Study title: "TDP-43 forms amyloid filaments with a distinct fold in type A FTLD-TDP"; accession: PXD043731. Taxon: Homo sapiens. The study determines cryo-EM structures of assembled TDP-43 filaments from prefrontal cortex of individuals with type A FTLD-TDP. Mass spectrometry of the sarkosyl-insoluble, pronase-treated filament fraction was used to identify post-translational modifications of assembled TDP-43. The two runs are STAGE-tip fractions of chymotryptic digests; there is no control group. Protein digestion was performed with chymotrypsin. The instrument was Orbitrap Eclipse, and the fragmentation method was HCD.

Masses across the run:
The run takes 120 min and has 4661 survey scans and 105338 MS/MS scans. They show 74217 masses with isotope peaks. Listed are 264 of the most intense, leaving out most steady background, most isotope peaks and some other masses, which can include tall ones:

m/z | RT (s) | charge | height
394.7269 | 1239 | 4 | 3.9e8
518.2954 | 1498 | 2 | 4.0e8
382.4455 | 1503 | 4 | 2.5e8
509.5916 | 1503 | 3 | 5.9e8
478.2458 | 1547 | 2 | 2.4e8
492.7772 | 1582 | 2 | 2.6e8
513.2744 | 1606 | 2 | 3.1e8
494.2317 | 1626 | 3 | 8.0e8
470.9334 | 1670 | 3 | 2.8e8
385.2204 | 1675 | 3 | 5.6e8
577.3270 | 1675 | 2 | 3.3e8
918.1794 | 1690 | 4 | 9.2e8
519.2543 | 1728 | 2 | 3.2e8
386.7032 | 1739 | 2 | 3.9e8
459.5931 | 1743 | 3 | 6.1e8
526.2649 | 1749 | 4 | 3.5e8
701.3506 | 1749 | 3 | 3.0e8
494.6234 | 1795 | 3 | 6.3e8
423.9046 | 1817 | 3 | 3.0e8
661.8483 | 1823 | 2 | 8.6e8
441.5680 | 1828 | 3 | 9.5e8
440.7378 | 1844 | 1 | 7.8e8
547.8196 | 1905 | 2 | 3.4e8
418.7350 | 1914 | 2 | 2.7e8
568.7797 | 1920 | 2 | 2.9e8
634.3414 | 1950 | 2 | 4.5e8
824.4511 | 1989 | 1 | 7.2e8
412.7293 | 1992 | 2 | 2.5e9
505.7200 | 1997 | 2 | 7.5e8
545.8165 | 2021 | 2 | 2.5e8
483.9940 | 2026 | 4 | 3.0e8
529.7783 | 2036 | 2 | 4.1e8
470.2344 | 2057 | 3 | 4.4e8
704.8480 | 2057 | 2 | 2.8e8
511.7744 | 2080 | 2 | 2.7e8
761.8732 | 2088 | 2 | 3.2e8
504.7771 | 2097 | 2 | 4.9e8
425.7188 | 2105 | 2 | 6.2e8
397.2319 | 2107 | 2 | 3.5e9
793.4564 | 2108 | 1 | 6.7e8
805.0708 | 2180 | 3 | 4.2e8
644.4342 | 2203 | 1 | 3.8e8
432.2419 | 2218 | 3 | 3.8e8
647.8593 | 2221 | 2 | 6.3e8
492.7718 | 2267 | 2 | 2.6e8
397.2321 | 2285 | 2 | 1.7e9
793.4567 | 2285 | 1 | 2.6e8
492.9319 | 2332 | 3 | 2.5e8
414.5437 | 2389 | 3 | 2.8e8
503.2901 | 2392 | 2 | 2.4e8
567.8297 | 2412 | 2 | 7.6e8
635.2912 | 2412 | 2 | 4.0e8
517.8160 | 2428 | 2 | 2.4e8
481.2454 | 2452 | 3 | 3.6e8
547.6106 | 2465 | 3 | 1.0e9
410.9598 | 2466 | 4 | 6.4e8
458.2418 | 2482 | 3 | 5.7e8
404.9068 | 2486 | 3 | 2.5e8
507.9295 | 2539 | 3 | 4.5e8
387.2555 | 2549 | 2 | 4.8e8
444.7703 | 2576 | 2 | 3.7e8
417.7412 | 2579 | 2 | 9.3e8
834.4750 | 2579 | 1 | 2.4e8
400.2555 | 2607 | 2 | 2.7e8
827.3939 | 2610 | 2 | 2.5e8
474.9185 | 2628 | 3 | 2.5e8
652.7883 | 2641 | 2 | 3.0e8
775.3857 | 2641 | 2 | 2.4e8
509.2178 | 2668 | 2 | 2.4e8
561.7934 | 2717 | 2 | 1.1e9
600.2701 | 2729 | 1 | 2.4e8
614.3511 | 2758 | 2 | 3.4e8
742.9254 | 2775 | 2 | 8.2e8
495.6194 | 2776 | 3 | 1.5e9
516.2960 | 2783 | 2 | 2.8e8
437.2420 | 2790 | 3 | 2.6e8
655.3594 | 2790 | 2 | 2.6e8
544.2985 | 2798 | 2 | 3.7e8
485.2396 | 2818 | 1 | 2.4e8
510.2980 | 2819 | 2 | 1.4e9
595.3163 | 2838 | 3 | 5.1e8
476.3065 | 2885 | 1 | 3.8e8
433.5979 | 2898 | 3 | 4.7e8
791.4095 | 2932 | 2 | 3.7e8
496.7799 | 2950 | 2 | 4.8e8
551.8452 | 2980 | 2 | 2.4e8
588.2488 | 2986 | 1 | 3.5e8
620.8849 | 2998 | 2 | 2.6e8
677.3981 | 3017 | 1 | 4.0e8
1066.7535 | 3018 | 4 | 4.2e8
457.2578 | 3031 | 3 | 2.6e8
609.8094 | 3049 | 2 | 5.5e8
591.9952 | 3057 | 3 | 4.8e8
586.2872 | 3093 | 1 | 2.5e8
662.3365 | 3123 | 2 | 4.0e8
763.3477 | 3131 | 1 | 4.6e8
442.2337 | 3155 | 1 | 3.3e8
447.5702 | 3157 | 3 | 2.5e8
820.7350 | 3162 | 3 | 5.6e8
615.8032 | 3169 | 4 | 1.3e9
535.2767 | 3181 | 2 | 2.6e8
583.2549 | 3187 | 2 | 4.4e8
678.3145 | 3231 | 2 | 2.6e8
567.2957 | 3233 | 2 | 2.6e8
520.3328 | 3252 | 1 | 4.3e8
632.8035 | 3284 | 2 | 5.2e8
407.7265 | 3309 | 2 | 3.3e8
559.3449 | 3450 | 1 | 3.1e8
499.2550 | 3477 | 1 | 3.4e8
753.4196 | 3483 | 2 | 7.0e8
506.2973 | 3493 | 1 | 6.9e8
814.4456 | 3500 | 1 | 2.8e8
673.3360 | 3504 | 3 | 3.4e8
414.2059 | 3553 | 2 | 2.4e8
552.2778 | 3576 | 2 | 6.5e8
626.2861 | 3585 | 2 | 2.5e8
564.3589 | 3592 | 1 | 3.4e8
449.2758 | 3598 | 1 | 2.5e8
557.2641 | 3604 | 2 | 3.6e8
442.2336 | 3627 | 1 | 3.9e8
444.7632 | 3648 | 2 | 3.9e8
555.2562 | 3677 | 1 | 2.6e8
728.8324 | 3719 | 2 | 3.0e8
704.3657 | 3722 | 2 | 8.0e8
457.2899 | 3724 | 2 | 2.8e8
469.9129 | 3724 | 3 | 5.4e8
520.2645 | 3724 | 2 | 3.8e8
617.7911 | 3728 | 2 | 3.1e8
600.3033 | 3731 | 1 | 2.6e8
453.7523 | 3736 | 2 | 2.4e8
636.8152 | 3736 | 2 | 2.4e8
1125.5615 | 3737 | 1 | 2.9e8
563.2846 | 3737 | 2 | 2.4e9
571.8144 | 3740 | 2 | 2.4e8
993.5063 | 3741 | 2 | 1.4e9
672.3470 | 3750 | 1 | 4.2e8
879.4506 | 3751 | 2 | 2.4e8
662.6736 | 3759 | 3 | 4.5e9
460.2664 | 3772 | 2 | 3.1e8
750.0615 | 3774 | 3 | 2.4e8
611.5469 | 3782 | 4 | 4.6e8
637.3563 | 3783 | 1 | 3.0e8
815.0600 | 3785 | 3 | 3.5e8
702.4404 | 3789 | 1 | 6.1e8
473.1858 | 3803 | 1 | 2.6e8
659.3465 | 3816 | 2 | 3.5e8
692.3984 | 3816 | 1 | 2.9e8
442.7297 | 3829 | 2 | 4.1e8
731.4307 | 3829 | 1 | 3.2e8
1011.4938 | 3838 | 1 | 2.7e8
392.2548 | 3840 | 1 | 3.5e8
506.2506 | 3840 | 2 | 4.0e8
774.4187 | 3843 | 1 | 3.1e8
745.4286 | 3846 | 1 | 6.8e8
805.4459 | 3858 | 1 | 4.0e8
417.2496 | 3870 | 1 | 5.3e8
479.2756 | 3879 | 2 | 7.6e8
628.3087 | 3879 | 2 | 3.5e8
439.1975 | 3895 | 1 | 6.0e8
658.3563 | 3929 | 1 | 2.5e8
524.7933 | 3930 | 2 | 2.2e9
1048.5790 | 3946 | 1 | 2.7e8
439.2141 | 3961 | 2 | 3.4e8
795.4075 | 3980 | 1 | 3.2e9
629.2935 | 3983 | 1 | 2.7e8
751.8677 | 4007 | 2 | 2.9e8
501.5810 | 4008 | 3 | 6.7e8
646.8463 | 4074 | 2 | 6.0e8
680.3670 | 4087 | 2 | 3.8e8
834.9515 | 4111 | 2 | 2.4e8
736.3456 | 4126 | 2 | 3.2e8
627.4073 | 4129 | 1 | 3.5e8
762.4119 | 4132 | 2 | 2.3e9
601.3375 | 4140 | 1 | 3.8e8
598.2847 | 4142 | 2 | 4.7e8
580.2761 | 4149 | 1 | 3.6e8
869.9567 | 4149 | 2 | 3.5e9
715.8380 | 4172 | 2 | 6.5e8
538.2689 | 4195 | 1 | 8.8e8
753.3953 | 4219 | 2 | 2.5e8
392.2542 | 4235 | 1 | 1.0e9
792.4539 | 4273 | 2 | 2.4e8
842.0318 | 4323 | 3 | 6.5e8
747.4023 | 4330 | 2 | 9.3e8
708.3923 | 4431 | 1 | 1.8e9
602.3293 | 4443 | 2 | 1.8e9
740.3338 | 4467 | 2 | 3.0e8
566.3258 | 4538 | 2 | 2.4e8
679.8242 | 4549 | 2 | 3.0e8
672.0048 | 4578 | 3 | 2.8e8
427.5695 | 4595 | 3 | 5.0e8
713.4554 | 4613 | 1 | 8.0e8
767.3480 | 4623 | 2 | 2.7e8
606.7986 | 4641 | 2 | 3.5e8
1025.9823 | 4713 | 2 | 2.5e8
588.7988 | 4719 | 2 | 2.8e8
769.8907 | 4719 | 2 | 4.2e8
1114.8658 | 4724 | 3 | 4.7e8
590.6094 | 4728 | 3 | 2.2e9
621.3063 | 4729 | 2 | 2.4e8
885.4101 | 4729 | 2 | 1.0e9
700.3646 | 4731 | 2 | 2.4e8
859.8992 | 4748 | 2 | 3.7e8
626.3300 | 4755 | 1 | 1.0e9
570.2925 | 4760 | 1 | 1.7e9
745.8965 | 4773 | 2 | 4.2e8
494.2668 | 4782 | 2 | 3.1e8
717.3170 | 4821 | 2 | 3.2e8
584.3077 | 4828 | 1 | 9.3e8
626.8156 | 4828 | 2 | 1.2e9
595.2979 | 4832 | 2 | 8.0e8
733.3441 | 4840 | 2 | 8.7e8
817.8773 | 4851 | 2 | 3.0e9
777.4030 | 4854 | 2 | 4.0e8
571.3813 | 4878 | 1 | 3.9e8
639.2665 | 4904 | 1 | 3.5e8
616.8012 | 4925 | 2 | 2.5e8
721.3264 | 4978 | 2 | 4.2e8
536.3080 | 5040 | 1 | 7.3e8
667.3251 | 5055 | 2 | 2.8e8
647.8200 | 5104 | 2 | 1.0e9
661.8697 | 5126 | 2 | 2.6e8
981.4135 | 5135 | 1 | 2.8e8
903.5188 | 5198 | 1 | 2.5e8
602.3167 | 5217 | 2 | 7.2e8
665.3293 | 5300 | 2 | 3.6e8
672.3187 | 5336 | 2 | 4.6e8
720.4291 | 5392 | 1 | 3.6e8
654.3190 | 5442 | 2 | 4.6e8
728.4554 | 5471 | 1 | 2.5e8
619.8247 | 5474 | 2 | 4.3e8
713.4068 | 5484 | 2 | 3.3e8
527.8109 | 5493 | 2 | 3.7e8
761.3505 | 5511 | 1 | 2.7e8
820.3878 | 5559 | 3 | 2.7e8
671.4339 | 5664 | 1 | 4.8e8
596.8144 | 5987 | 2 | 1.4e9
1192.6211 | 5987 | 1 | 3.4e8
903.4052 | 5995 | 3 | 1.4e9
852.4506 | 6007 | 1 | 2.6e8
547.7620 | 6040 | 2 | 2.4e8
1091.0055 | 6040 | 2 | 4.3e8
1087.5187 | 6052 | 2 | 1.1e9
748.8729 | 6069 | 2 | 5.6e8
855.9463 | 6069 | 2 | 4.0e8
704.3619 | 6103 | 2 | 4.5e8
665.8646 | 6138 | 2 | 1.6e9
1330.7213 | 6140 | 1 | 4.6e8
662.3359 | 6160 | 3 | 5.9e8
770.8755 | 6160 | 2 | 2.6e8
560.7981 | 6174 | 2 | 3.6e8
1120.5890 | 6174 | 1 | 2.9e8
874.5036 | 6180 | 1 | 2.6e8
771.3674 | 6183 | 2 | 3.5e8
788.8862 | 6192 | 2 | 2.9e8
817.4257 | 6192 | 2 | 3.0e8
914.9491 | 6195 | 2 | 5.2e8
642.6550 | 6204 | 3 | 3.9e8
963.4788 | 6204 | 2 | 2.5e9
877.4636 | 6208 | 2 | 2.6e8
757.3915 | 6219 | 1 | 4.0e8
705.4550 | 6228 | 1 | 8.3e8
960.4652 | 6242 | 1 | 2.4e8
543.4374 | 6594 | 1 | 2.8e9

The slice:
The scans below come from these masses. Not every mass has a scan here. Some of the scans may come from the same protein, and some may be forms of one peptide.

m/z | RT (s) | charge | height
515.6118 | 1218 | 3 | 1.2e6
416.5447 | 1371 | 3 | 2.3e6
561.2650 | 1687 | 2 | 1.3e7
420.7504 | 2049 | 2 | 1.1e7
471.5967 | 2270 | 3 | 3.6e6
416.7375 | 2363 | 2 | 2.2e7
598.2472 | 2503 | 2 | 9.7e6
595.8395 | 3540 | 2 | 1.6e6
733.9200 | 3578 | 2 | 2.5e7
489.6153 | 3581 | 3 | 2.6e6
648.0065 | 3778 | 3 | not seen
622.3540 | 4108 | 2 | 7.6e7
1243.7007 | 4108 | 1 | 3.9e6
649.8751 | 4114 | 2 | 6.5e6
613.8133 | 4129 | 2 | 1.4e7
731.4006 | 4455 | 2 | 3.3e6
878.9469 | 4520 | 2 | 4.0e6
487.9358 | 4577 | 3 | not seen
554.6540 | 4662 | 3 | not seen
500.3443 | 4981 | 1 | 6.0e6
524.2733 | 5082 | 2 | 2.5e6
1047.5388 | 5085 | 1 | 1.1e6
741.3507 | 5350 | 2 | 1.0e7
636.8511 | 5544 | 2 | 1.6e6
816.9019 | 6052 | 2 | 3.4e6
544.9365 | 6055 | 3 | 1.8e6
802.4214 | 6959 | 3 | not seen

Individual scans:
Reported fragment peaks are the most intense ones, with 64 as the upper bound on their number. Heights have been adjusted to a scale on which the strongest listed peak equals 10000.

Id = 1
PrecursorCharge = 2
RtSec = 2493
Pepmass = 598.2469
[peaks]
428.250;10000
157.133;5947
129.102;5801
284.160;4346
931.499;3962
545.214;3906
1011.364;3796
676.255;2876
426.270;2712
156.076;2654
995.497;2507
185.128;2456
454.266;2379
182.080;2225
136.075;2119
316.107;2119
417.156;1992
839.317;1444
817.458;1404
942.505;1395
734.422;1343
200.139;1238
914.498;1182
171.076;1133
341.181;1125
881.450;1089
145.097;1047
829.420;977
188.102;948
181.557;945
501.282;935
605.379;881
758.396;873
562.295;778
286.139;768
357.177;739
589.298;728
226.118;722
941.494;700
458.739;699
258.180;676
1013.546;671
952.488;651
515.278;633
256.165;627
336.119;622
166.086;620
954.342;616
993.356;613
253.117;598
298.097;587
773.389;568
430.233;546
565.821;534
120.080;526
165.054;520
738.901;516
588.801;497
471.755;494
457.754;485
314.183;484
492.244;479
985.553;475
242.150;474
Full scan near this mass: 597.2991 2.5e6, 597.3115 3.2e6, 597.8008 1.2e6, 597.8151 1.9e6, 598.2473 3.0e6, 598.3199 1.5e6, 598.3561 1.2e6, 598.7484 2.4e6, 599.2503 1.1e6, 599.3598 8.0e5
Likeliest peptide: ALGDYMGATC[Carbamidomethyl]H
Reliability: 0.99
Next best: none in contention
Protein: Eukaryotic initiation factor 4A-II (EIF4A2, Q14240)
Peak annotations: 136.075 is imm. Y | 156.076 is y1 | 157.133 is a2 | 185.128 is b2 | 242.150 is b3 | 286.139 is int LGD | 298.097 is y2-H2O | 316.107 is y2 | 336.119 is int GDY | 357.177 is b4 | 417.156 is y3 | 545.214 is y5 | 676.255 is y6 | 839.317 is y7 | 954.342 is y8 | 993.356 is y9-H2O | 1011.364 is y9

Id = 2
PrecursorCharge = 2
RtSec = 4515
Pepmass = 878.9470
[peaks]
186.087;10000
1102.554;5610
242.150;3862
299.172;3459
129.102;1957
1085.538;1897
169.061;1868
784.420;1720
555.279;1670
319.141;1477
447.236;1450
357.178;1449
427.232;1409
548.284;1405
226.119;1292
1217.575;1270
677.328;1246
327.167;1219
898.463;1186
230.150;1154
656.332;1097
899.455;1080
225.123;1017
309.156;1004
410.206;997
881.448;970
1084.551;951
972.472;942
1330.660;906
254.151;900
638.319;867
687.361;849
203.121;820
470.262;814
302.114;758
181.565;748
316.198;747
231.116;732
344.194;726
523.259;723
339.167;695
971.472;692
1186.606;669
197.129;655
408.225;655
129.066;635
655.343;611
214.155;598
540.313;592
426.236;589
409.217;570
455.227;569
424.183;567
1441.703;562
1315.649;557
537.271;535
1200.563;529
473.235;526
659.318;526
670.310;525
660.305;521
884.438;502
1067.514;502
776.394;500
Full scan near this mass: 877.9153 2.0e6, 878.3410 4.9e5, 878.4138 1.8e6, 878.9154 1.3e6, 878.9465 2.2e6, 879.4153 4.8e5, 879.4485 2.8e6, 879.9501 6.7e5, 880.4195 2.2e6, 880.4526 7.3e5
Likeliest peptide: GQIQLDPQTVETKNW
Reliability: 0.99
Next best: none in contention
Protein: Active breakpoint cluster region-related protein (ABR, Q12979)
Peak annotations: 169.061 is b2-NH3 | 186.087 is b2 | 214.155 is int QI-CO | 226.119 is int PQ | 230.150 is int TK | 242.150 is int QI | 299.172 is b3 | 302.114 is y2-NH3 | 309.156 is int PQT-H2O | 319.141 is y2 | 327.167 is int PQT | 344.194 is int TKN | 357.178 is int QLD | 409.217 is b4-H2O | 410.206 is b4-NH3 | 426.236 is int PQTV | 427.232 is b4 | 447.236 is y3 | 470.262 is int IQLD | 473.235 is int ETKN | 540.313 is b5 | 548.284 is y4 | 555.279 is int PQTVE | 638.319 is b6-NH3 | 655.343 is b6 | 659.318 is y5-H2O | 660.305 is y5-NH3 | 677.328 is y5 | 776.394 is y6 | 1084.551 is y9-H2O | 1085.538 is y9-NH3 | 1102.554 is y9 | 1200.563 is y10-NH3 | 1217.575 is y10 | 1330.660 is y11 | 1441.703 is y12-NH3

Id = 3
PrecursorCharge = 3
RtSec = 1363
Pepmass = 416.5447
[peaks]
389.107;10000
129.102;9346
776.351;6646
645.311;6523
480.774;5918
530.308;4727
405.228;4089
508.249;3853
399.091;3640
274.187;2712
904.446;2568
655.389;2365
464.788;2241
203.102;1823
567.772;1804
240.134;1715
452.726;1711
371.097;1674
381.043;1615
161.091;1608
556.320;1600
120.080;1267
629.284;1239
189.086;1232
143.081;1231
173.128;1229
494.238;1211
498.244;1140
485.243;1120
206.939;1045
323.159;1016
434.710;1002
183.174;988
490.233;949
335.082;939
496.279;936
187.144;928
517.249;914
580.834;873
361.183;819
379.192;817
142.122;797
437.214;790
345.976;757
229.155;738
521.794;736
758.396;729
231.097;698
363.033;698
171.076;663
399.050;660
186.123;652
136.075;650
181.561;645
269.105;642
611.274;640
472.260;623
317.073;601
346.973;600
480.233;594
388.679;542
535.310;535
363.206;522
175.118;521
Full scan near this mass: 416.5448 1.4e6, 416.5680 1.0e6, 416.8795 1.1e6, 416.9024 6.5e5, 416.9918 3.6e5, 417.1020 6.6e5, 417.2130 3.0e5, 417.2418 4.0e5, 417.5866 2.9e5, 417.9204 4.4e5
Likeliest peptide: LTEKMHARDF
Reliability: 0.99
Next best: none in contention
Protein: Eukaryotic initiation factor 4A-II (EIF4A2, Q14240) (or a close relative)
Peak annotations: 120.080 is imm. F | 187.144 is a2 | 323.159 is y5++ | 388.679 is y6++ | 437.214 is y3 | 452.726 is y7++ | 480.233 is int HARD | 490.233 is int TEKM | 508.249 is y4 | 517.249 is y8++ | 567.772 is y9++ | 645.311 is y5 | 776.351 is y6 | 904.446 is y7

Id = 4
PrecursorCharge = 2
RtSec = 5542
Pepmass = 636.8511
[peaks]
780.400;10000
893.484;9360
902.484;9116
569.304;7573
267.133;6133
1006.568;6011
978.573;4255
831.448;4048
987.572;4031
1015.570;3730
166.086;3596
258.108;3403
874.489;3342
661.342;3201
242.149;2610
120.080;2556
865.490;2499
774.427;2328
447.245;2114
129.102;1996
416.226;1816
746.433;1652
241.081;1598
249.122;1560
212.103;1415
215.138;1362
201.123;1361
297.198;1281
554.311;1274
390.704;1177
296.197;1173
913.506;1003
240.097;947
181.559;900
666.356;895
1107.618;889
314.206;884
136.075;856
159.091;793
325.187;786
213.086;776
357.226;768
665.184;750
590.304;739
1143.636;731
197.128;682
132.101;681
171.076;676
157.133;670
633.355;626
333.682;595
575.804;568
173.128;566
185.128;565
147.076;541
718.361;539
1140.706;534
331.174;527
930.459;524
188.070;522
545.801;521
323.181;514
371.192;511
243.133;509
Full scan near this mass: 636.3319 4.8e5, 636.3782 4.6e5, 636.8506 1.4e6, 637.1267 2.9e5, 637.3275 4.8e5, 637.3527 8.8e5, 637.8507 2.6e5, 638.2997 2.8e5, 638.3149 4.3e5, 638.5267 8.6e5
Likeliest peptide: RSLPDPNLITF
Reliability: 0.99
Next best: none in contention
Protein: Active breakpoint cluster region-related protein (ABR, Q12979)
Peak annotations: 120.080 is imm. F | 166.086 is y1 | 173.128 is int SL-CO | 197.128 is int IT-H2O | 201.123 is int SL | 212.103 is int PN | 213.086 is int PD | 215.138 is int IT | 249.122 is y2-H2O | 267.133 is y2 | 325.187 is int PNL | 333.682 is b6++ | 357.226 is b3 | 390.704 is b7++ | 447.245 is b8++ | 545.801 is b10-NH3++ | 554.311 is b10++ | 569.304 is b5 | 666.356 is b6 | 780.400 is b7 | 865.490 is a8 | 893.484 is b8 | 978.573 is a9 | 1006.568 is b9 | 1107.618 is b10

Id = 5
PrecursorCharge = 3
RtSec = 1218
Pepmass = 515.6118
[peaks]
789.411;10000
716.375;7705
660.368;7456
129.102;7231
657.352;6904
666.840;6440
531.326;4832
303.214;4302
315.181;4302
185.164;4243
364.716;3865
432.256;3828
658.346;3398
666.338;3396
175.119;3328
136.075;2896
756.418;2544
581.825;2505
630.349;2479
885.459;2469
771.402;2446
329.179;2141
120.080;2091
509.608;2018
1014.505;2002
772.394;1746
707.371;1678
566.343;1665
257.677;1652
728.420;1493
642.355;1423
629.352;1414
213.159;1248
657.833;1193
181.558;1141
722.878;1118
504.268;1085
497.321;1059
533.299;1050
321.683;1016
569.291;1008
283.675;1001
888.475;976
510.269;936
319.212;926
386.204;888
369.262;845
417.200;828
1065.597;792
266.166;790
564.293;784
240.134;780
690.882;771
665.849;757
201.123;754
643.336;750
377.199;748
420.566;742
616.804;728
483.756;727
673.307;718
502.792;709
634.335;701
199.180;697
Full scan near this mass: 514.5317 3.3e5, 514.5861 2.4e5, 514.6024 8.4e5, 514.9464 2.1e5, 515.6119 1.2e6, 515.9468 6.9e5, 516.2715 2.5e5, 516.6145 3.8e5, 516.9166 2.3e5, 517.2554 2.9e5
Likeliest peptide: IVRQC[Carbamidomethyl]VEEVEKR
Reliability: 0.99
Next best: none in contention
Protein: Active breakpoint cluster region-related protein (ABR, Q12979)
Peak annotations: 175.119 is y1 | 185.164 is a2 | 213.159 is b2 | 266.166 is y4++ | 303.214 is y2 | 321.683 is y5-H2O++ | 329.179 is b5++ | 369.262 is b3 | 386.204 is y6-H2O++ | 432.256 is y3 | 497.321 is b4 | 509.608 is p-H2O+++ | 531.326 is y4 | 629.352 is a5 | 642.355 is y5-H2O | 643.336 is y5-NH3 | 657.352 is b5 | 657.833 is y10-H2O++ | 660.368 is y5 | 666.840 is y10++ | 707.371 is y11-H2O++ | 716.375 is y11++ | 728.420 is a6 | 756.418 is b6 | 771.402 is y6-H2O | 789.411 is y6 | 885.459 is b7 | 888.475 is y7 | 1014.505 is b8

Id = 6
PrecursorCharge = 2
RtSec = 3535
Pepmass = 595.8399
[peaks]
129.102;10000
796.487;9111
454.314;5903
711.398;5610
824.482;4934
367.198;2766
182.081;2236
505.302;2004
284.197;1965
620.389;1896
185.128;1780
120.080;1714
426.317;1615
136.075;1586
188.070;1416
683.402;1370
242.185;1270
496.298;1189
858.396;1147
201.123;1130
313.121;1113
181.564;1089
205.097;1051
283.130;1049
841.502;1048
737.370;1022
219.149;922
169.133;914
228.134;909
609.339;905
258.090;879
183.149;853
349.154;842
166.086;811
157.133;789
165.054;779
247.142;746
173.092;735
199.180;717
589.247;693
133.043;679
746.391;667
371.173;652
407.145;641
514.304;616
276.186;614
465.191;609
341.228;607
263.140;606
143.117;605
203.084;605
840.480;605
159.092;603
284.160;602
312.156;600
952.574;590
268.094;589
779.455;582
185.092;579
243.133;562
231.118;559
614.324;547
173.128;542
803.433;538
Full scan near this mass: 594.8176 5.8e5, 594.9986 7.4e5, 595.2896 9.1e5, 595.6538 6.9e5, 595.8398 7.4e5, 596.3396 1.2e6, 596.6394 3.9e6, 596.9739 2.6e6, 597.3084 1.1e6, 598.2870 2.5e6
Likeliest peptide: RAILPC[Carbamidomethyl]IKGY
Reliability: 0.50
Next best: RAIIPC[Carbamidomethyl]IKGY (confidence 0.50)
These differ only by I and L, which have the same mass.
Protein: Eukaryotic initiation factor 4A-II (EIF4A2, Q14240) (or a close relative)
Peak annotations under the best match: 133.043 is imm. C(cam) | 136.075 is imm. Y | 182.081 is y1 | 276.186 is b5++ | 341.228 is b3 | 367.198 is y3 | 371.173 is int LPC[Carbamidomethyl] | 426.317 is a4 | 454.314 is b4 | 496.298 is b9-H2O++ | 505.302 is b9++ | 683.402 is a6 | 711.398 is b6 | 737.370 is y6 | 796.487 is a7 | 824.482 is b7 | 952.574 is b8

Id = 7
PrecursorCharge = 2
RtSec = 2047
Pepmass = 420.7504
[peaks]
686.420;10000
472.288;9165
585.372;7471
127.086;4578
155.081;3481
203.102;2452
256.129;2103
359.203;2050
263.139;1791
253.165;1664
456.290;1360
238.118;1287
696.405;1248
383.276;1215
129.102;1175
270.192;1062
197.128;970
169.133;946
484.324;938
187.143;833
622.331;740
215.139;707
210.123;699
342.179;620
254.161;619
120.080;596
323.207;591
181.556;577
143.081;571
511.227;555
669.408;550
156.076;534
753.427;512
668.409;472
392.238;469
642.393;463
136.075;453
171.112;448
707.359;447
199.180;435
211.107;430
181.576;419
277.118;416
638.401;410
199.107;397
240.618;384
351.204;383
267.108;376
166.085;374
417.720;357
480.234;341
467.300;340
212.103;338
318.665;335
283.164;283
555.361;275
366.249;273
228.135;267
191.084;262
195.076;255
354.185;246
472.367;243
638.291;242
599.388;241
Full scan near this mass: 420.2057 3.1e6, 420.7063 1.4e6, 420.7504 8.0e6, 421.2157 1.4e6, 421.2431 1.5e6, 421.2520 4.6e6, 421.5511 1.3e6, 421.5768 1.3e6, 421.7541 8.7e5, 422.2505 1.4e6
Likeliest peptide: GPTLLRPS
Reliability: 0.99
Next best: none in contention
Protein: Active breakpoint cluster region-related protein (ABR, Q12979) (or a close relative)
Peak annotations: 127.086 is a2 | 155.081 is b2 | 171.112 is int PT-CO | 187.143 is int TL-CO | 197.128 is int TL-H2O | 199.107 is int PT | 203.102 is y2 | 215.139 is int TL | 228.135 is a3 | 238.118 is b3-H2O | 254.161 is int RP | 256.129 is b3 | 270.192 is int LR | 342.179 is y3-NH3 | 351.204 is b4-H2O | 359.203 is y3 | 383.276 is int LLR | 392.238 is y7++ | 472.288 is y4 | 484.324 is int TLLR | 585.372 is y5 | 638.401 is b6 | 668.409 is y6-H2O | 686.420 is y6

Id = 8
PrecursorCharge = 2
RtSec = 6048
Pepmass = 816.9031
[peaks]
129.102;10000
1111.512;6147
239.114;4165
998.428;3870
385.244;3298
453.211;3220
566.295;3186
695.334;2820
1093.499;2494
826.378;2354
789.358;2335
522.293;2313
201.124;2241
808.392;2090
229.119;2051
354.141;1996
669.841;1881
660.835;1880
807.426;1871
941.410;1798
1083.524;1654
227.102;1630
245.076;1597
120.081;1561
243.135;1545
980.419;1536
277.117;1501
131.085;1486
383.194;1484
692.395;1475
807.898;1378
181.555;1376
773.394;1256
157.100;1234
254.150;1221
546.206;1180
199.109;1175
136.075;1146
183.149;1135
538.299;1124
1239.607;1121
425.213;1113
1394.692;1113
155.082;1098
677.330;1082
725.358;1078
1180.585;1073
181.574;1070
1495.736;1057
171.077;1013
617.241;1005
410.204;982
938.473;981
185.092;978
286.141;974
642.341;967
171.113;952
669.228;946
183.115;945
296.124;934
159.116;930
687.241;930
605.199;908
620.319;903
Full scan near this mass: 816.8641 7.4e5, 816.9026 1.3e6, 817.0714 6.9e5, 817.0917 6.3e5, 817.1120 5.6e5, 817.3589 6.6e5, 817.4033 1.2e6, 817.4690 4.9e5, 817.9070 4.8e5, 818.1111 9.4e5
Likeliest peptide: HTDVIEMN[Deamidated]GIKVEF
Reliability: 0.99
Next best: none in contention
Protein: Active breakpoint cluster region-related protein (ABR, Q12979)
Peak annotations: 120.081 is imm. F | 171.113 is int GI | 201.124 is int VE-CO | 229.119 is int VE | 239.114 is b2 | 243.135 is int IE | 277.117 is y2-H2O | 286.141 is int N[Deamidated]GI | 354.141 is b3 | 425.213 is a4 | 453.211 is b4 | 522.293 is y4 | 538.299 is a5 | 566.295 is b5 | 660.835 is b12-H2O++ | 669.841 is b12++ | 677.330 is b6-H2O | 692.395 is y6 | 695.334 is b6 | 725.358 is b13-H2O++ | 807.426 is y7 | 807.898 is p-H2O++ | 808.392 is p-NH3++ | 826.378 is b7 | 938.473 is y8 | 941.410 is b8 | 980.419 is b9-H2O | 998.428 is b9 | 1083.524 is a10 | 1093.499 is b10-H2O | 1111.512 is b10 | 1180.585 is y10 | 1239.607 is b11 | 1394.692 is y12 | 1495.736 is y13

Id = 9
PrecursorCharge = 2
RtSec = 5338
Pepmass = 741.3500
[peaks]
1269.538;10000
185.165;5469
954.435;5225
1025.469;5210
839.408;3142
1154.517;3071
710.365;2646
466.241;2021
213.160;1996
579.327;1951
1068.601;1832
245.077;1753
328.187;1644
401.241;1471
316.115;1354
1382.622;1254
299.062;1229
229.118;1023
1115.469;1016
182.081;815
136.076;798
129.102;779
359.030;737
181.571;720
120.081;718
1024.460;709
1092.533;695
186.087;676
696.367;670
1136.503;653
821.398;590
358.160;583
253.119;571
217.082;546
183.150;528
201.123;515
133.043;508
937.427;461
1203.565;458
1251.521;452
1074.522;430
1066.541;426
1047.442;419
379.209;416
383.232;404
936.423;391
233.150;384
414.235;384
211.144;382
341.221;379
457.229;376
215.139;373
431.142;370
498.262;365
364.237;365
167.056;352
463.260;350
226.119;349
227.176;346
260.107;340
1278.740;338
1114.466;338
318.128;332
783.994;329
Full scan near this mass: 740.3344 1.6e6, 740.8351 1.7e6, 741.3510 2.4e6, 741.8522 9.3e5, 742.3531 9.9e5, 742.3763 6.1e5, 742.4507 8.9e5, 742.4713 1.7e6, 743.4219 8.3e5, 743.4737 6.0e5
Likeliest peptide: VLDEADEMLSRGF
Reliability: 0.99
Next best: none in contention
Protein: Eukaryotic initiation factor 4A-II (EIF4A2, Q14240) (or a close relative)
Peak annotations: 120.081 is imm. F | 185.165 is a2 | 201.123 is int LS | 213.160 is b2 | 217.082 is int DE-CO | 229.118 is int LD | 245.077 is int DE | 316.115 is int DEA | 328.187 is b3 | 358.160 is int LDE | 379.209 is y3 | 431.142 is int DEAD | 457.229 is b4 | 466.241 is y4 | 579.327 is y5 | 710.365 is y6 | 821.398 is y7-H2O | 839.408 is y7 | 936.423 is y8-H2O | 937.427 is y8-H2O M+1 | 954.435 is y8 | 1025.469 is y9 | 1136.503 is y10-H2O | 1154.517 is y10 | 1251.521 is y11-H2O | 1269.538 is y11 | 1382.622 is y12

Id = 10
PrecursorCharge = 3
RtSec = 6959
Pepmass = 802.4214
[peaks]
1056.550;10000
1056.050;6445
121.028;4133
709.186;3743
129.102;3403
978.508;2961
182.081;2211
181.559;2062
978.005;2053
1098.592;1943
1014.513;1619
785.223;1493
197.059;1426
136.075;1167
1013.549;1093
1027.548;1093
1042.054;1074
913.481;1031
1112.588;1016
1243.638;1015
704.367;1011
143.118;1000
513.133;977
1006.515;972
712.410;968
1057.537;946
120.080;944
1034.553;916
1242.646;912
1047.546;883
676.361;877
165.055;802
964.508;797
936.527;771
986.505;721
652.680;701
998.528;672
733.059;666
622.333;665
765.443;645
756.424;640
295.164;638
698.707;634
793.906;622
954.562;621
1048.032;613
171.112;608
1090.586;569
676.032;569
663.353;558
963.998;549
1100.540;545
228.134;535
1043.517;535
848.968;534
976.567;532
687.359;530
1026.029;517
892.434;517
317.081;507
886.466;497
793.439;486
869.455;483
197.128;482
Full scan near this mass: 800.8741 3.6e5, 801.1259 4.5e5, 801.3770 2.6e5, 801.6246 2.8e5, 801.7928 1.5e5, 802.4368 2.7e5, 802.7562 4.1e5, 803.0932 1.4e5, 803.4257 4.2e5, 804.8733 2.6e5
Likeliest peptide: IVRQC[Carbamidomethyl]VEEVEKRGIEEVGIY
Reliability: 0.90
Next best: none in contention
Protein: Active breakpoint cluster region-related protein (ABR, Q12979)
Peak annotations: 136.075 is imm. Y | 182.081 is y1 | 295.164 is y2 | 756.424 is b6 | 848.968 is b14++ | 913.481 is b15++ | 978.005 is b16++ | 978.508 is b16++ M+1 | 986.505 is a8 | 1014.513 is b8 | 1027.548 is b17++ | 1047.546 is b18-NH3++ | 1056.050 is b18++ | 1056.550 is b18++ M+1 | 1112.588 is b19++

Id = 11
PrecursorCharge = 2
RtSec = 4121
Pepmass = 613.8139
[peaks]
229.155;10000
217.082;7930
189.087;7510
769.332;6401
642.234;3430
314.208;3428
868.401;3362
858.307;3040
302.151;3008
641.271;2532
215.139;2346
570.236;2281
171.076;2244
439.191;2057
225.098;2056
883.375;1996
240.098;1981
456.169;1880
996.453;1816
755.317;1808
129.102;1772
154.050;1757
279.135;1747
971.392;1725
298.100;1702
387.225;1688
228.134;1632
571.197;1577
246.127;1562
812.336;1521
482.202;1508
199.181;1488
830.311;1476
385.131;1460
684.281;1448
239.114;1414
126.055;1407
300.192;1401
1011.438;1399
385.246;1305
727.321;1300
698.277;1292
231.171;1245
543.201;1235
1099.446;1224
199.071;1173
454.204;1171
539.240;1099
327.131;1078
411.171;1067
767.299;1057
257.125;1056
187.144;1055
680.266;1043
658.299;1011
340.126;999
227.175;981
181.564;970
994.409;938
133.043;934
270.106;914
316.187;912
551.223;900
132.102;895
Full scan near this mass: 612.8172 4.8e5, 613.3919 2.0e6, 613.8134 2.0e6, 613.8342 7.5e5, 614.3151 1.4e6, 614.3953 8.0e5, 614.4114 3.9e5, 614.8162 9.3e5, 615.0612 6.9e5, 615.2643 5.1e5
Likeliest peptide: SHDVMAQVQVL
Reliability: 0.99
Next best: none in contention
Protein: Active breakpoint cluster region-related protein (ABR, Q12979)
Peak annotations: 132.102 is y1 | 225.098 is b2 | 231.171 is y2 | 340.126 is b3 | 439.191 is b4 | 570.236 is b5 | 641.271 is b6 | 769.332 is b7 | 868.401 is b8 | 996.453 is b9

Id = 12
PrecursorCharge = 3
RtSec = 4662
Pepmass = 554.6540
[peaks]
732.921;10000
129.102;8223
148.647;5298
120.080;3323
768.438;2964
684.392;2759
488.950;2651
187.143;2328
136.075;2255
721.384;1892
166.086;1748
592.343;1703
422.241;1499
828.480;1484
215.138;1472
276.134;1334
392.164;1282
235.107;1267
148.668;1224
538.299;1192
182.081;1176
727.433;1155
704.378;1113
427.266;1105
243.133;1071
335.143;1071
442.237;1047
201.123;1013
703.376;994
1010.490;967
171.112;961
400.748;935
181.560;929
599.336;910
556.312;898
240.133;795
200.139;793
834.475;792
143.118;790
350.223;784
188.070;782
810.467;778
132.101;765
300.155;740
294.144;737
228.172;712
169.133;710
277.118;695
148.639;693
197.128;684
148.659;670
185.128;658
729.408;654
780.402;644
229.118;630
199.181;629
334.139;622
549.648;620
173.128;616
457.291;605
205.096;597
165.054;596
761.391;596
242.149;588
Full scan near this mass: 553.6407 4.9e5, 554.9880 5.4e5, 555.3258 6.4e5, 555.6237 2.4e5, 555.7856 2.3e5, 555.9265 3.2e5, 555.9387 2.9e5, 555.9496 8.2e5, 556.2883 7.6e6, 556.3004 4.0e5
Likeliest peptide: VKKEELTLEGIKQF
Reliability: 0.99
Next best: none in contention
Protein: Eukaryotic initiation factor 4A-II (EIF4A2, Q14240)
Peak annotations: 120.080 is imm. F | 166.086 is y1 | 228.172 is b2 | 276.134 is y2-H2O | 277.118 is y2-NH3 | 294.144 is y2 | 422.241 is y3 | 592.343 is y5 | 703.376 is y6-H2O | 721.384 is y6 | 727.433 is b6 | 810.467 is b7-H2O | 828.480 is b7 | 834.475 is y7

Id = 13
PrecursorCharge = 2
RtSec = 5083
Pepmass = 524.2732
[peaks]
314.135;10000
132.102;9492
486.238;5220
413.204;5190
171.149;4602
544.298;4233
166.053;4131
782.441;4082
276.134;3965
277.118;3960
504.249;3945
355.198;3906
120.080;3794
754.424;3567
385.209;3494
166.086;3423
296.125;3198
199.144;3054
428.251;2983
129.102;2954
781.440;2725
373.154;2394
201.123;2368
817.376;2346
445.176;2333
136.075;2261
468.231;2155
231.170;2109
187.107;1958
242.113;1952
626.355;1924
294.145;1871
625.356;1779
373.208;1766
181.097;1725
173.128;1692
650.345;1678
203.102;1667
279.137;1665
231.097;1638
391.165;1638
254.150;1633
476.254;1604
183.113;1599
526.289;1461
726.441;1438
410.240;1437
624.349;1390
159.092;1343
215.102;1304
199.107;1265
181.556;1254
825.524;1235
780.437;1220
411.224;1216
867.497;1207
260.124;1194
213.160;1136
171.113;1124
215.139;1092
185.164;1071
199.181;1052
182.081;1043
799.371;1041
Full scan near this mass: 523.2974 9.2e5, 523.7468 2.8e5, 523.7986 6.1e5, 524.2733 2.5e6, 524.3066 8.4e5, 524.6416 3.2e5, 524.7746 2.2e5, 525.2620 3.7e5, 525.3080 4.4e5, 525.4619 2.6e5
Likeliest peptide: LSATMPTDVL
Reliability: 0.99
Next best: none in contention
Protein: Eukaryotic initiation factor 4A-II (EIF4A2, Q14240)
Peak annotations: 132.102 is y1 | 173.128 is a2 | 183.113 is b2-H2O | 201.123 is b2 | 213.160 is y2-H2O | 231.170 is y2 | 242.113 is int SAT-H2O | 254.150 is b3-H2O | 260.124 is int SAT | 296.125 is int PTD-H2O | 314.135 is int PTD | 355.198 is b4-H2O | 373.208 is b4 | 391.165 is int SATM | 413.204 is int PTDV | 445.176 is int MPTD | 476.254 is a5 | 486.238 is b5-H2O | 504.249 is b5 | 526.289 is y5-H2O | 544.298 is y5 | 799.371 is b8-H2O | 817.376 is b8

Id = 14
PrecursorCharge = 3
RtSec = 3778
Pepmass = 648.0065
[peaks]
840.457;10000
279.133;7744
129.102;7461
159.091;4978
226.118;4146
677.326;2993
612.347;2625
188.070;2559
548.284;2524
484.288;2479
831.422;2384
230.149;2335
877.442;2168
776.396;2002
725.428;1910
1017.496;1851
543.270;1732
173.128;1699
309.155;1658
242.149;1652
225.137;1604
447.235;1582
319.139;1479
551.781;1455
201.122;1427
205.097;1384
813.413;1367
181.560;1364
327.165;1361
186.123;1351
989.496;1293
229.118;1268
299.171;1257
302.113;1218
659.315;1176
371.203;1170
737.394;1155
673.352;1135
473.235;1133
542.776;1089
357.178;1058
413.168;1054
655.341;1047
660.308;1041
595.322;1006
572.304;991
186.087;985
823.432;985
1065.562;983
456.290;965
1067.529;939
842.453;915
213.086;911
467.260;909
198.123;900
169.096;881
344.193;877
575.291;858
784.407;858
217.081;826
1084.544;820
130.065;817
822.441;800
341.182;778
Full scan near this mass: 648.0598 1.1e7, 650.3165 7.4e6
Relative to scan 2, this peptide measures about 185.12 Da heavier. The peaks in common include scan 2's y2, y3, y4, y5 and y6. Moved by the same mass: scan 2's b2 to 371.203 (b4 here), b3 to 484.288 (b5 here), b4 to 612.347 (b6 here), b5 to 725.428 (b7 here), b6 to 840.457 (b8 here).
Likeliest peptide: GKGQIQLDPQTVETKNW
Reliability: 0.99
Next best: none in contention
Protein: Active breakpoint cluster region-related protein (ABR, Q12979)
Peak annotations: 159.091 is imm. W | 169.096 is b2-NH3 | 173.128 is int TV-CO | 186.087 is int GQ | 186.123 is b2 | 201.122 is int TV | 205.097 is y1 | 213.086 is int DP | 225.137 is b3-H2O | 226.118 is b3-NH3 | 229.118 is int LD | 230.149 is int TK | 242.149 is int QI | 299.171 is int GQI | 302.113 is y2-NH3 | 309.155 is int PQT-H2O | 319.139 is y2 | 327.165 is int PQT | 344.193 is int TKN | 357.178 is int QLD | 371.203 is b4 | 447.235 is y3 | 456.290 is a5 | 467.260 is b5-NH3 | 473.235 is int ETKN | 484.288 is b5 | 542.776 is y9-H2O++ | 543.270 is y9-NH3++ | 548.284 is y4 | 551.781 is y9++ | 595.322 is b6-NH3 | 612.347 is b6 | 659.315 is y5-H2O | 677.326 is y5 | 725.428 is b7 | 776.396 is y6 | 822.441 is b8-H2O | 823.432 is b8-NH3 | 840.457 is b8 | 877.442 is y7 | 1065.562 is b10 | 1084.544 is y9-H2O

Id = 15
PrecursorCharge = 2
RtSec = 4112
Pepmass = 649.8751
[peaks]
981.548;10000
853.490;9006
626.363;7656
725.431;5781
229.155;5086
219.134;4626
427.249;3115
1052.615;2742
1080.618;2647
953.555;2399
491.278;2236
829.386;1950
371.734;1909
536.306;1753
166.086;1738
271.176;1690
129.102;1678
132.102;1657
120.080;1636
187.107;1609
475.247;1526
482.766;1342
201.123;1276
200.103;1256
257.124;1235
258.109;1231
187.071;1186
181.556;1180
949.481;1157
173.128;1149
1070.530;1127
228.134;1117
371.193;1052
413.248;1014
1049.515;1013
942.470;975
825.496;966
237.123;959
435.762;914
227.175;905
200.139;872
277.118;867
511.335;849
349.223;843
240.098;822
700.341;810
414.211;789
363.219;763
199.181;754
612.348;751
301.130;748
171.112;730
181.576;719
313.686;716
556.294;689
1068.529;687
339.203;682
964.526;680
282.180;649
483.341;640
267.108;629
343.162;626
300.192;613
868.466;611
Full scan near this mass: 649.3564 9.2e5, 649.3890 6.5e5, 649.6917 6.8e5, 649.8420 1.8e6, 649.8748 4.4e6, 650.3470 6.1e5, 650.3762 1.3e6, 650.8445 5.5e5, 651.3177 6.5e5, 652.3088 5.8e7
Likeliest peptide: LARGIDVQQVSL
Reliability: 0.99
Next best: none in contention
Protein: Eukaryotic initiation factor 4A-II (EIF4A2, Q14240) (or a close relative)
Peak annotations: 132.102 is y1 | 171.112 is int GI | 187.107 is int VS | 200.139 is int VQ-CO | 201.123 is y2-H2O | 219.134 is y2 | 228.134 is int VQ | 257.124 is int QQ | 300.192 is y3-H2O | 313.686 is b6++ | 343.162 is int DVQ | 363.219 is b7++ | 427.249 is b8++ | 482.766 is b9-NH3++ | 483.341 is a5 | 491.278 is b9++ | 511.335 is b5 | 626.363 is b6 | 725.431 is b7 | 825.496 is a8 | 853.490 is b8 | 953.555 is a9 | 964.526 is b9-NH3 | 981.548 is b9 | 1052.615 is a10 | 1080.618 is b10

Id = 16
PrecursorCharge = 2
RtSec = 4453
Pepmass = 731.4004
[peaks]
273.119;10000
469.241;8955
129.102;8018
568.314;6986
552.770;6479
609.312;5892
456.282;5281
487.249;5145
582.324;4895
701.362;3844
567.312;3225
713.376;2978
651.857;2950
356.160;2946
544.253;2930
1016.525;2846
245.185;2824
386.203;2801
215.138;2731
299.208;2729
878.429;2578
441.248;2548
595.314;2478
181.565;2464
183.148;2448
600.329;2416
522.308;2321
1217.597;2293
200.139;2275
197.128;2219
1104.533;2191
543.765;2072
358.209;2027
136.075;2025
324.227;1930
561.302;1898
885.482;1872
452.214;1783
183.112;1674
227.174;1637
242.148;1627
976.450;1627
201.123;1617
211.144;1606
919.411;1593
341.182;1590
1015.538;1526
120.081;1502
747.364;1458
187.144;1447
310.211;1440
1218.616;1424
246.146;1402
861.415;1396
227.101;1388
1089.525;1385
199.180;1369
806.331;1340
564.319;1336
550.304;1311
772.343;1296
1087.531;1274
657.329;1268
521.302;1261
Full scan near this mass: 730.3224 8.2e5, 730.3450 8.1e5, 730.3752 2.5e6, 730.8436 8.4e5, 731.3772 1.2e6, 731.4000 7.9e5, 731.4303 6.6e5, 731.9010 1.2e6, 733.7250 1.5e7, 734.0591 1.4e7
Likeliest peptide: KAVFDAN[Deamidated]NKDILL
Reliability: 0.90
Next best: KAVFDANN[Deamidated]KDILL (confidence 0.10)
Localization is not certain.
Protein: Active breakpoint cluster region-related protein (ABR, Q12979)
Peak annotations under the best match: 120.081 is imm. F | 183.112 is b2-NH3 | 200.139 is b2 | 227.174 is y2-H2O | 245.185 is y2 | 299.208 is b3 | 543.765 is b10-H2O++ | 544.253 is b10-NH3++ | 552.770 is b10++ | 561.302 is b5 | 609.312 is b11++ | 747.364 is b7 | 861.415 is b8 | 1016.525 is y9 | 1104.533 is b10

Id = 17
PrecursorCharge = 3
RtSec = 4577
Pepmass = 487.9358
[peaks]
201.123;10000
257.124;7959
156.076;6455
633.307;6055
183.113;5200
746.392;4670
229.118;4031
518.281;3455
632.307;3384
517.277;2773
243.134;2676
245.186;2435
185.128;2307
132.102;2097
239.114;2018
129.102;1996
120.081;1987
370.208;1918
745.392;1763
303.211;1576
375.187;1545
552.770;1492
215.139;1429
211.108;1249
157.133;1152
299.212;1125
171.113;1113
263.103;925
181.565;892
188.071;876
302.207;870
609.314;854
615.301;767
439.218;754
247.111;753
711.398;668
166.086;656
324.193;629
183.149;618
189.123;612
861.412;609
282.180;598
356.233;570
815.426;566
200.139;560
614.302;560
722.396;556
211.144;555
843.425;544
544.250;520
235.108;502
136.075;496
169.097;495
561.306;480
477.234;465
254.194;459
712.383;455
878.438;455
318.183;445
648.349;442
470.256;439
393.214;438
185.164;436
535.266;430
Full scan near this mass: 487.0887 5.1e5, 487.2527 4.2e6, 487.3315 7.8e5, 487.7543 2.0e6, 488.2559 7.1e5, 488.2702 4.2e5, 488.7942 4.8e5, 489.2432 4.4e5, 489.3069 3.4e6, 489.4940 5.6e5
Same neutral mass as scan 16, at another charge, but 2 min later. A modification may sit on another residue here, which would move the fragments between the two sites. Shared peaks include scan 16's b2, b3, b5, b8, b10++, b11++ and y2.
Likeliest peptide: KAVFDANN[Deamidated]KDILL
Reliability: 0.65
Next best: KAVFDAN[Deamidated]NKDILL (confidence 0.35)
Localization is not certain.
Protein: Active breakpoint cluster region-related protein (ABR, Q12979)
Peak annotations under the best match: 120.081 is imm. F | 132.102 is y1 | 183.113 is b2-NH3 | 200.139 is b2 | 245.186 is y2 | 282.180 is b3-NH3 | 299.212 is b3 | 318.183 is int AVF | 544.250 is b10-NH3++ | 552.770 is b10++ | 561.306 is b5 | 609.314 is b11++ | 746.392 is b7 | 861.412 is b8

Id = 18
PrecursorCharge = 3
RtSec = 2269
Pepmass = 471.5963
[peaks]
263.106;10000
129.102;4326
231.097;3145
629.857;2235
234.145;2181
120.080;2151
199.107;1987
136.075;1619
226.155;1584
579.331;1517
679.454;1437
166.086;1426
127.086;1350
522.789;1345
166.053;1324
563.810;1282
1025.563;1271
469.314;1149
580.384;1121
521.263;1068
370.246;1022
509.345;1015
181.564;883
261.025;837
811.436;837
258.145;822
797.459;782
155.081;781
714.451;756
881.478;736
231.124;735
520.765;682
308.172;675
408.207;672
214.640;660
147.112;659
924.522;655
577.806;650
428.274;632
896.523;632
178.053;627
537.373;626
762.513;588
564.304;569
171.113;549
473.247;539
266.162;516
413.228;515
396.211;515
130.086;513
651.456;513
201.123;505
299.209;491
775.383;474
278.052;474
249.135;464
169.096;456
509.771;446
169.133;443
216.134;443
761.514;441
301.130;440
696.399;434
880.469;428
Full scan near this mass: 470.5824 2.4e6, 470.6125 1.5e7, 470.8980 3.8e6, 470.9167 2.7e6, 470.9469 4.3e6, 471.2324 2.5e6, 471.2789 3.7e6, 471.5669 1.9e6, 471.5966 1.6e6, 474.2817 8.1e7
Likeliest peptide: GPTLLRPSEVESK
Reliability: 0.99
Next best: none in contention
Protein: Active breakpoint cluster region-related protein (ABR, Q12979)
Peak annotations: 127.086 is a2 | 129.102 is y1-H2O | 130.086 is y1-NH3 | 147.112 is y1 | 155.081 is b2 | 216.134 is y2-H2O | 234.145 is y2 | 522.789 is y9++ | 579.331 is y10++ | 629.857 is y11++ | 775.383 is y7

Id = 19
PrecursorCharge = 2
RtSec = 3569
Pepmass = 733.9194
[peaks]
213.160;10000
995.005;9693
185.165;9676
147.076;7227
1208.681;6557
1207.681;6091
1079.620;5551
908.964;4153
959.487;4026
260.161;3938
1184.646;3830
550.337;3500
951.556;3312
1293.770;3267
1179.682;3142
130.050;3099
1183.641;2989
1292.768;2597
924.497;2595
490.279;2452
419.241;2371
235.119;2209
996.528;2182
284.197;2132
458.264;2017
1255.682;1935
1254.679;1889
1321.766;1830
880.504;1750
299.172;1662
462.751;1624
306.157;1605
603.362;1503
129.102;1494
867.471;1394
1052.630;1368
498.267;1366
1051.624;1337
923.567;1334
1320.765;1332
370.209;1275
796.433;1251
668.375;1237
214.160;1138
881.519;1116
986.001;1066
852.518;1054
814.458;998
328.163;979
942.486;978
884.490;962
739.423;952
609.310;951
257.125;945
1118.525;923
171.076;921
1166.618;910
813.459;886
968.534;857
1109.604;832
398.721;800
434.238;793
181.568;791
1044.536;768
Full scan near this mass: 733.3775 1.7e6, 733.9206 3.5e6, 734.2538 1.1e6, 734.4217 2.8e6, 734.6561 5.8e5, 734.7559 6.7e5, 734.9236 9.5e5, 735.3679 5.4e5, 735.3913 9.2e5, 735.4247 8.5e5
Likeliest peptide: VLAPTRELAQQIQ
Reliability: 0.99
Next best: none in contention
Protein: Eukaryotic initiation factor 4A-II (EIF4A2, Q14240) (or a close relative)
Peak annotations: 130.050 is y1-NH3 | 147.076 is y1 | 185.165 is a2 | 213.160 is b2 | 260.161 is y2 | 284.197 is b3 | 328.163 is int AQQ | 370.209 is y3-H2O | 498.267 is y4-H2O | 668.375 is int PTRELA | 923.567 is a9 | 951.556 is b9 | 1051.624 is a10 | 1052.630 is a10 M+1 | 1079.620 is b10 | 1166.618 is y10-NH3 | 1179.682 is a11 | 1183.641 is y10 | 1184.646 is y10 M+1 | 1207.681 is b11 | 1208.681 is b11 M+1 | 1254.679 is y11 | 1255.682 is y11 M+1 | 1292.768 is a12 | 1293.770 is a12 M+1 | 1320.765 is b12 | 1321.766 is b12 M+1

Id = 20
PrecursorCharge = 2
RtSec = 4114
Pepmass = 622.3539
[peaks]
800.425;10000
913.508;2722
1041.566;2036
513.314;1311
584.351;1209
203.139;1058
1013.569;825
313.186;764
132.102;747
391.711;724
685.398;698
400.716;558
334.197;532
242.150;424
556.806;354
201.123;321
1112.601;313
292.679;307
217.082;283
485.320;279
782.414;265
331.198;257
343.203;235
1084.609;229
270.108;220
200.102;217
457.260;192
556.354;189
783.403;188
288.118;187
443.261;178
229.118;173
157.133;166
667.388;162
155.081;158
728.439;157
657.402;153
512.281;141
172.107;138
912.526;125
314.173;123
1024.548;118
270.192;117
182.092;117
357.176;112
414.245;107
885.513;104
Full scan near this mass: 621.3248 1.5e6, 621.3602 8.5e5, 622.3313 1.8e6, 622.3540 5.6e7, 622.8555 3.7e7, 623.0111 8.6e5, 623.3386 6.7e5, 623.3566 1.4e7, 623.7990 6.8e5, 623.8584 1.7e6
Likeliest peptide: RISGVATDIQAL
Reliability: 0.99
Next best: none in contention
Protein: Active breakpoint cluster region-related protein (ABR, Q12979)
Peak annotations: 132.102 is y1 | 172.107 is int QA-CO | 200.102 is int QA | 201.123 is int IS | 203.139 is y2 | 217.082 is int TD | 229.118 is int DI | 242.150 is int IQ | 270.108 is int ATD-H2O | 270.192 is b2 | 288.118 is int ATD | 292.679 is b6++ | 313.186 is y3-H2O | 314.173 is y3-NH3 | 331.198 is y3 | 334.197 is b7-H2O++ | 343.203 is b7++ | 357.176 is int DIQ | 391.711 is b8-H2O++ | 400.716 is b8++ | 414.245 is b4 | 457.260 is b9++ | 485.320 is a5 | 512.281 is b10-H2O++ | 513.314 is b5 | 556.354 is a6 | 556.806 is b11++ | 584.351 is b6 | 657.402 is a7 | 667.388 is b7-H2O | 685.398 is b7 | 782.414 is b8-H2O | 783.403 is b8-NH3 | 800.425 is b8 | 885.513 is a9 | 913.508 is b9 | 1013.569 is a10 | 1024.548 is b10-NH3 | 1041.566 is b10 | 1084.609 is a11 | 1112.601 is b11

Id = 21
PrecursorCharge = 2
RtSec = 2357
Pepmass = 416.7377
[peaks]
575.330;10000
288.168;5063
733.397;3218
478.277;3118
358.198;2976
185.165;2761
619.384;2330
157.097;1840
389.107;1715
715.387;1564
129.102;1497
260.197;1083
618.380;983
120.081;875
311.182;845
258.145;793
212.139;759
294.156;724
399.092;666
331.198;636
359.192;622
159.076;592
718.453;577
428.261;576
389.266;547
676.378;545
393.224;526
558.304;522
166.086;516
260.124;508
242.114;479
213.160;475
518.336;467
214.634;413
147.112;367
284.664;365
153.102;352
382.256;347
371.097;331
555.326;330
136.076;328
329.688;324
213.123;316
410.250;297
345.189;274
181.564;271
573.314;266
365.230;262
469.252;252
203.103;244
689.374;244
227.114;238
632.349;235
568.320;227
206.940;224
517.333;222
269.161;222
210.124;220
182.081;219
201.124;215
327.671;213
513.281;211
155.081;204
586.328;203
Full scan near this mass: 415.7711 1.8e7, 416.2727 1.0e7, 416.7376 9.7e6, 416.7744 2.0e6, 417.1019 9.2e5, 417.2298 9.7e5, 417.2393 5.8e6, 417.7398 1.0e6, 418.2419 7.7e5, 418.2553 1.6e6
Likeliest peptide: VGTPGRVF
Reliability: 0.99
Next best: none in contention
Protein: Eukaryotic initiation factor 4A-II (EIF4A2, Q14240) (or a close relative)
Peak annotations: 120.081 is imm. F | 129.102 is a2 | 155.081 is int PG | 157.097 is b2 | 159.076 is int GT | 166.086 is y1 | 258.145 is b3 | 284.664 is b6++ | 288.168 is y5++ | 311.182 is int PGR | 329.688 is y6-H2O++ | 358.198 is y7-H2O++ | 410.250 is int PGRV | 478.277 is y4 | 558.304 is y5-NH3 | 568.320 is b6 | 575.330 is y5 | 676.378 is y6 | 715.387 is y7-H2O | 733.397 is y7

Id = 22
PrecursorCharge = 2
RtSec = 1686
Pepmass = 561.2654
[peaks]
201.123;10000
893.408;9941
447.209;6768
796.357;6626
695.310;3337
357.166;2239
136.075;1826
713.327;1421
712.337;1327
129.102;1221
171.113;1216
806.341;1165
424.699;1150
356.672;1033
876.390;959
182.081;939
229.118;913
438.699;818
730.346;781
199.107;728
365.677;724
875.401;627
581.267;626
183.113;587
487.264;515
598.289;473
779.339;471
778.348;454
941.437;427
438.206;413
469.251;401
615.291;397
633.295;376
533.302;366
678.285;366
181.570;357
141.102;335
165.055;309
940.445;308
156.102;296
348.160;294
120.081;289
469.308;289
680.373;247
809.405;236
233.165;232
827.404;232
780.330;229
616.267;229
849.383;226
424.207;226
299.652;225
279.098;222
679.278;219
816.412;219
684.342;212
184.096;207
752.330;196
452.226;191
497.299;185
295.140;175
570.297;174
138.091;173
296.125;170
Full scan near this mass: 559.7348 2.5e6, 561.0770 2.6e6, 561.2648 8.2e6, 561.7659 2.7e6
Likeliest peptide: DLPTNRENY
Reliability: 0.95
Next best: none in contention
Protein: Eukaryotic initiation factor 4A-II (EIF4A2, Q14240) (or a close relative)
Peak annotations: 136.075 is imm. Y | 171.113 is int PT-CO | 182.081 is y1 | 199.107 is int PT | 201.123 is a2 | 229.118 is b2 | 279.098 is y2-NH3 | 296.125 is y2 | 348.160 is y5++ | 438.206 is y7-H2O++ | 438.699 is y7-NH3++ | 447.209 is y7++ | 469.251 is int PTNR | 581.267 is y4 | 598.289 is int PTNRE | 678.285 is y5-NH3 | 695.310 is y5 | 712.337 is int PTNREN | 778.348 is y6-H2O | 779.339 is y6-NH3 | 796.357 is y6 | 875.401 is y7-H2O | 876.390 is y7-NH3 | 893.408 is y7 | 940.445 is b8

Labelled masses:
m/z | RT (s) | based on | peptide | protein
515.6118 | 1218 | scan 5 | IVRQC[Carbamidomethyl]VEEVEKR | ABR
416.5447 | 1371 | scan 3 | LTEKMHARDF | EIF4A2 (or a close relative)
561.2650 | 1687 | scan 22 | DLPTNRENY | EIF4A2 (or a close relative)
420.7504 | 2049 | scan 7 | GPTLLRPS | ABR (or a close relative)
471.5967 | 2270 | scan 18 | GPTLLRPSEVESK | ABR
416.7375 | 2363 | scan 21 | VGTPGRVF | EIF4A2 (or a close relative)
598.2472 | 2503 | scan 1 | ALGDYMGATC[Carbamidomethyl]H | EIF4A2
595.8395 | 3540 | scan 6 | RAILPC[Carbamidomethyl]IKGY (I or L uncertain) | EIF4A2 (or a close relative)
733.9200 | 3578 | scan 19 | VLAPTRELAQQIQ | EIF4A2 (or a close relative)
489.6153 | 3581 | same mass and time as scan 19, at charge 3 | VLAPTRELAQQIQ | EIF4A2 (or a close relative)
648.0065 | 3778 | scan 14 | GKGQIQLDPQTVETKNW | ABR
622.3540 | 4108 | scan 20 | RISGVATDIQAL | ABR
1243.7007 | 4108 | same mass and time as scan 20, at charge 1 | RISGVATDIQAL | ABR
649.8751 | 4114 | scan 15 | LARGIDVQQVSL | EIF4A2 (or a close relative)
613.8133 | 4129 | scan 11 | SHDVMAQVQVL | ABR
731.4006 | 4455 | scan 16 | KAVFDAN[Deamidated]NKDILL (site uncertain) | ABR
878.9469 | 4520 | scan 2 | GQIQLDPQTVETKNW | ABR
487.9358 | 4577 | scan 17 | KAVFDANN[Deamidated]KDILL (site uncertain) | ABR
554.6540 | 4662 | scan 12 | VKKEELTLEGIKQF | EIF4A2
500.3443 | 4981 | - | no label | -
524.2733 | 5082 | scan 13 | LSATMPTDVL | EIF4A2
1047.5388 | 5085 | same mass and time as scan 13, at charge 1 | LSATMPTDVL | EIF4A2
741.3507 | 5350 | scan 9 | VLDEADEMLSRGF | EIF4A2 (or a close relative)
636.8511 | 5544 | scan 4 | RSLPDPNLITF | ABR
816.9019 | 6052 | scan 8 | HTDVIEMN[Deamidated]GIKVEF | ABR
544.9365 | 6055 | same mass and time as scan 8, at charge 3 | HTDVIEMN[Deamidated]GIKVEF | ABR
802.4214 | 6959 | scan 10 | IVRQC[Carbamidomethyl]VEEVEKRGIEEVGIY | ABR

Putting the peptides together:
- Scans 1, 3, 6, 9, 12, 13, 15, 19, 21 and 22: 10 peptides of Eukaryotic initiation factor 4A-II (EIF4A2, Q14240). These scans cover residues 62-71, 106-118, 123-133, 157-164, 181-193, 213-222, 237-250, 289-298, 333-344 and 349-357 of its 407 residues. 7 of the peptides could also come from a close relative.
- Scans 2, 4, 5, 7, 8, 10, 11, 14, 16, 17, 18 and 20: 11 peptides of Active breakpoint cluster region-related protein (ABR, Q12979). These scans cover residues 592-622, 663-707, 762-772, 801-813 and 824-834 of its 859 residues. 1 of the peptides could also come from a close relative.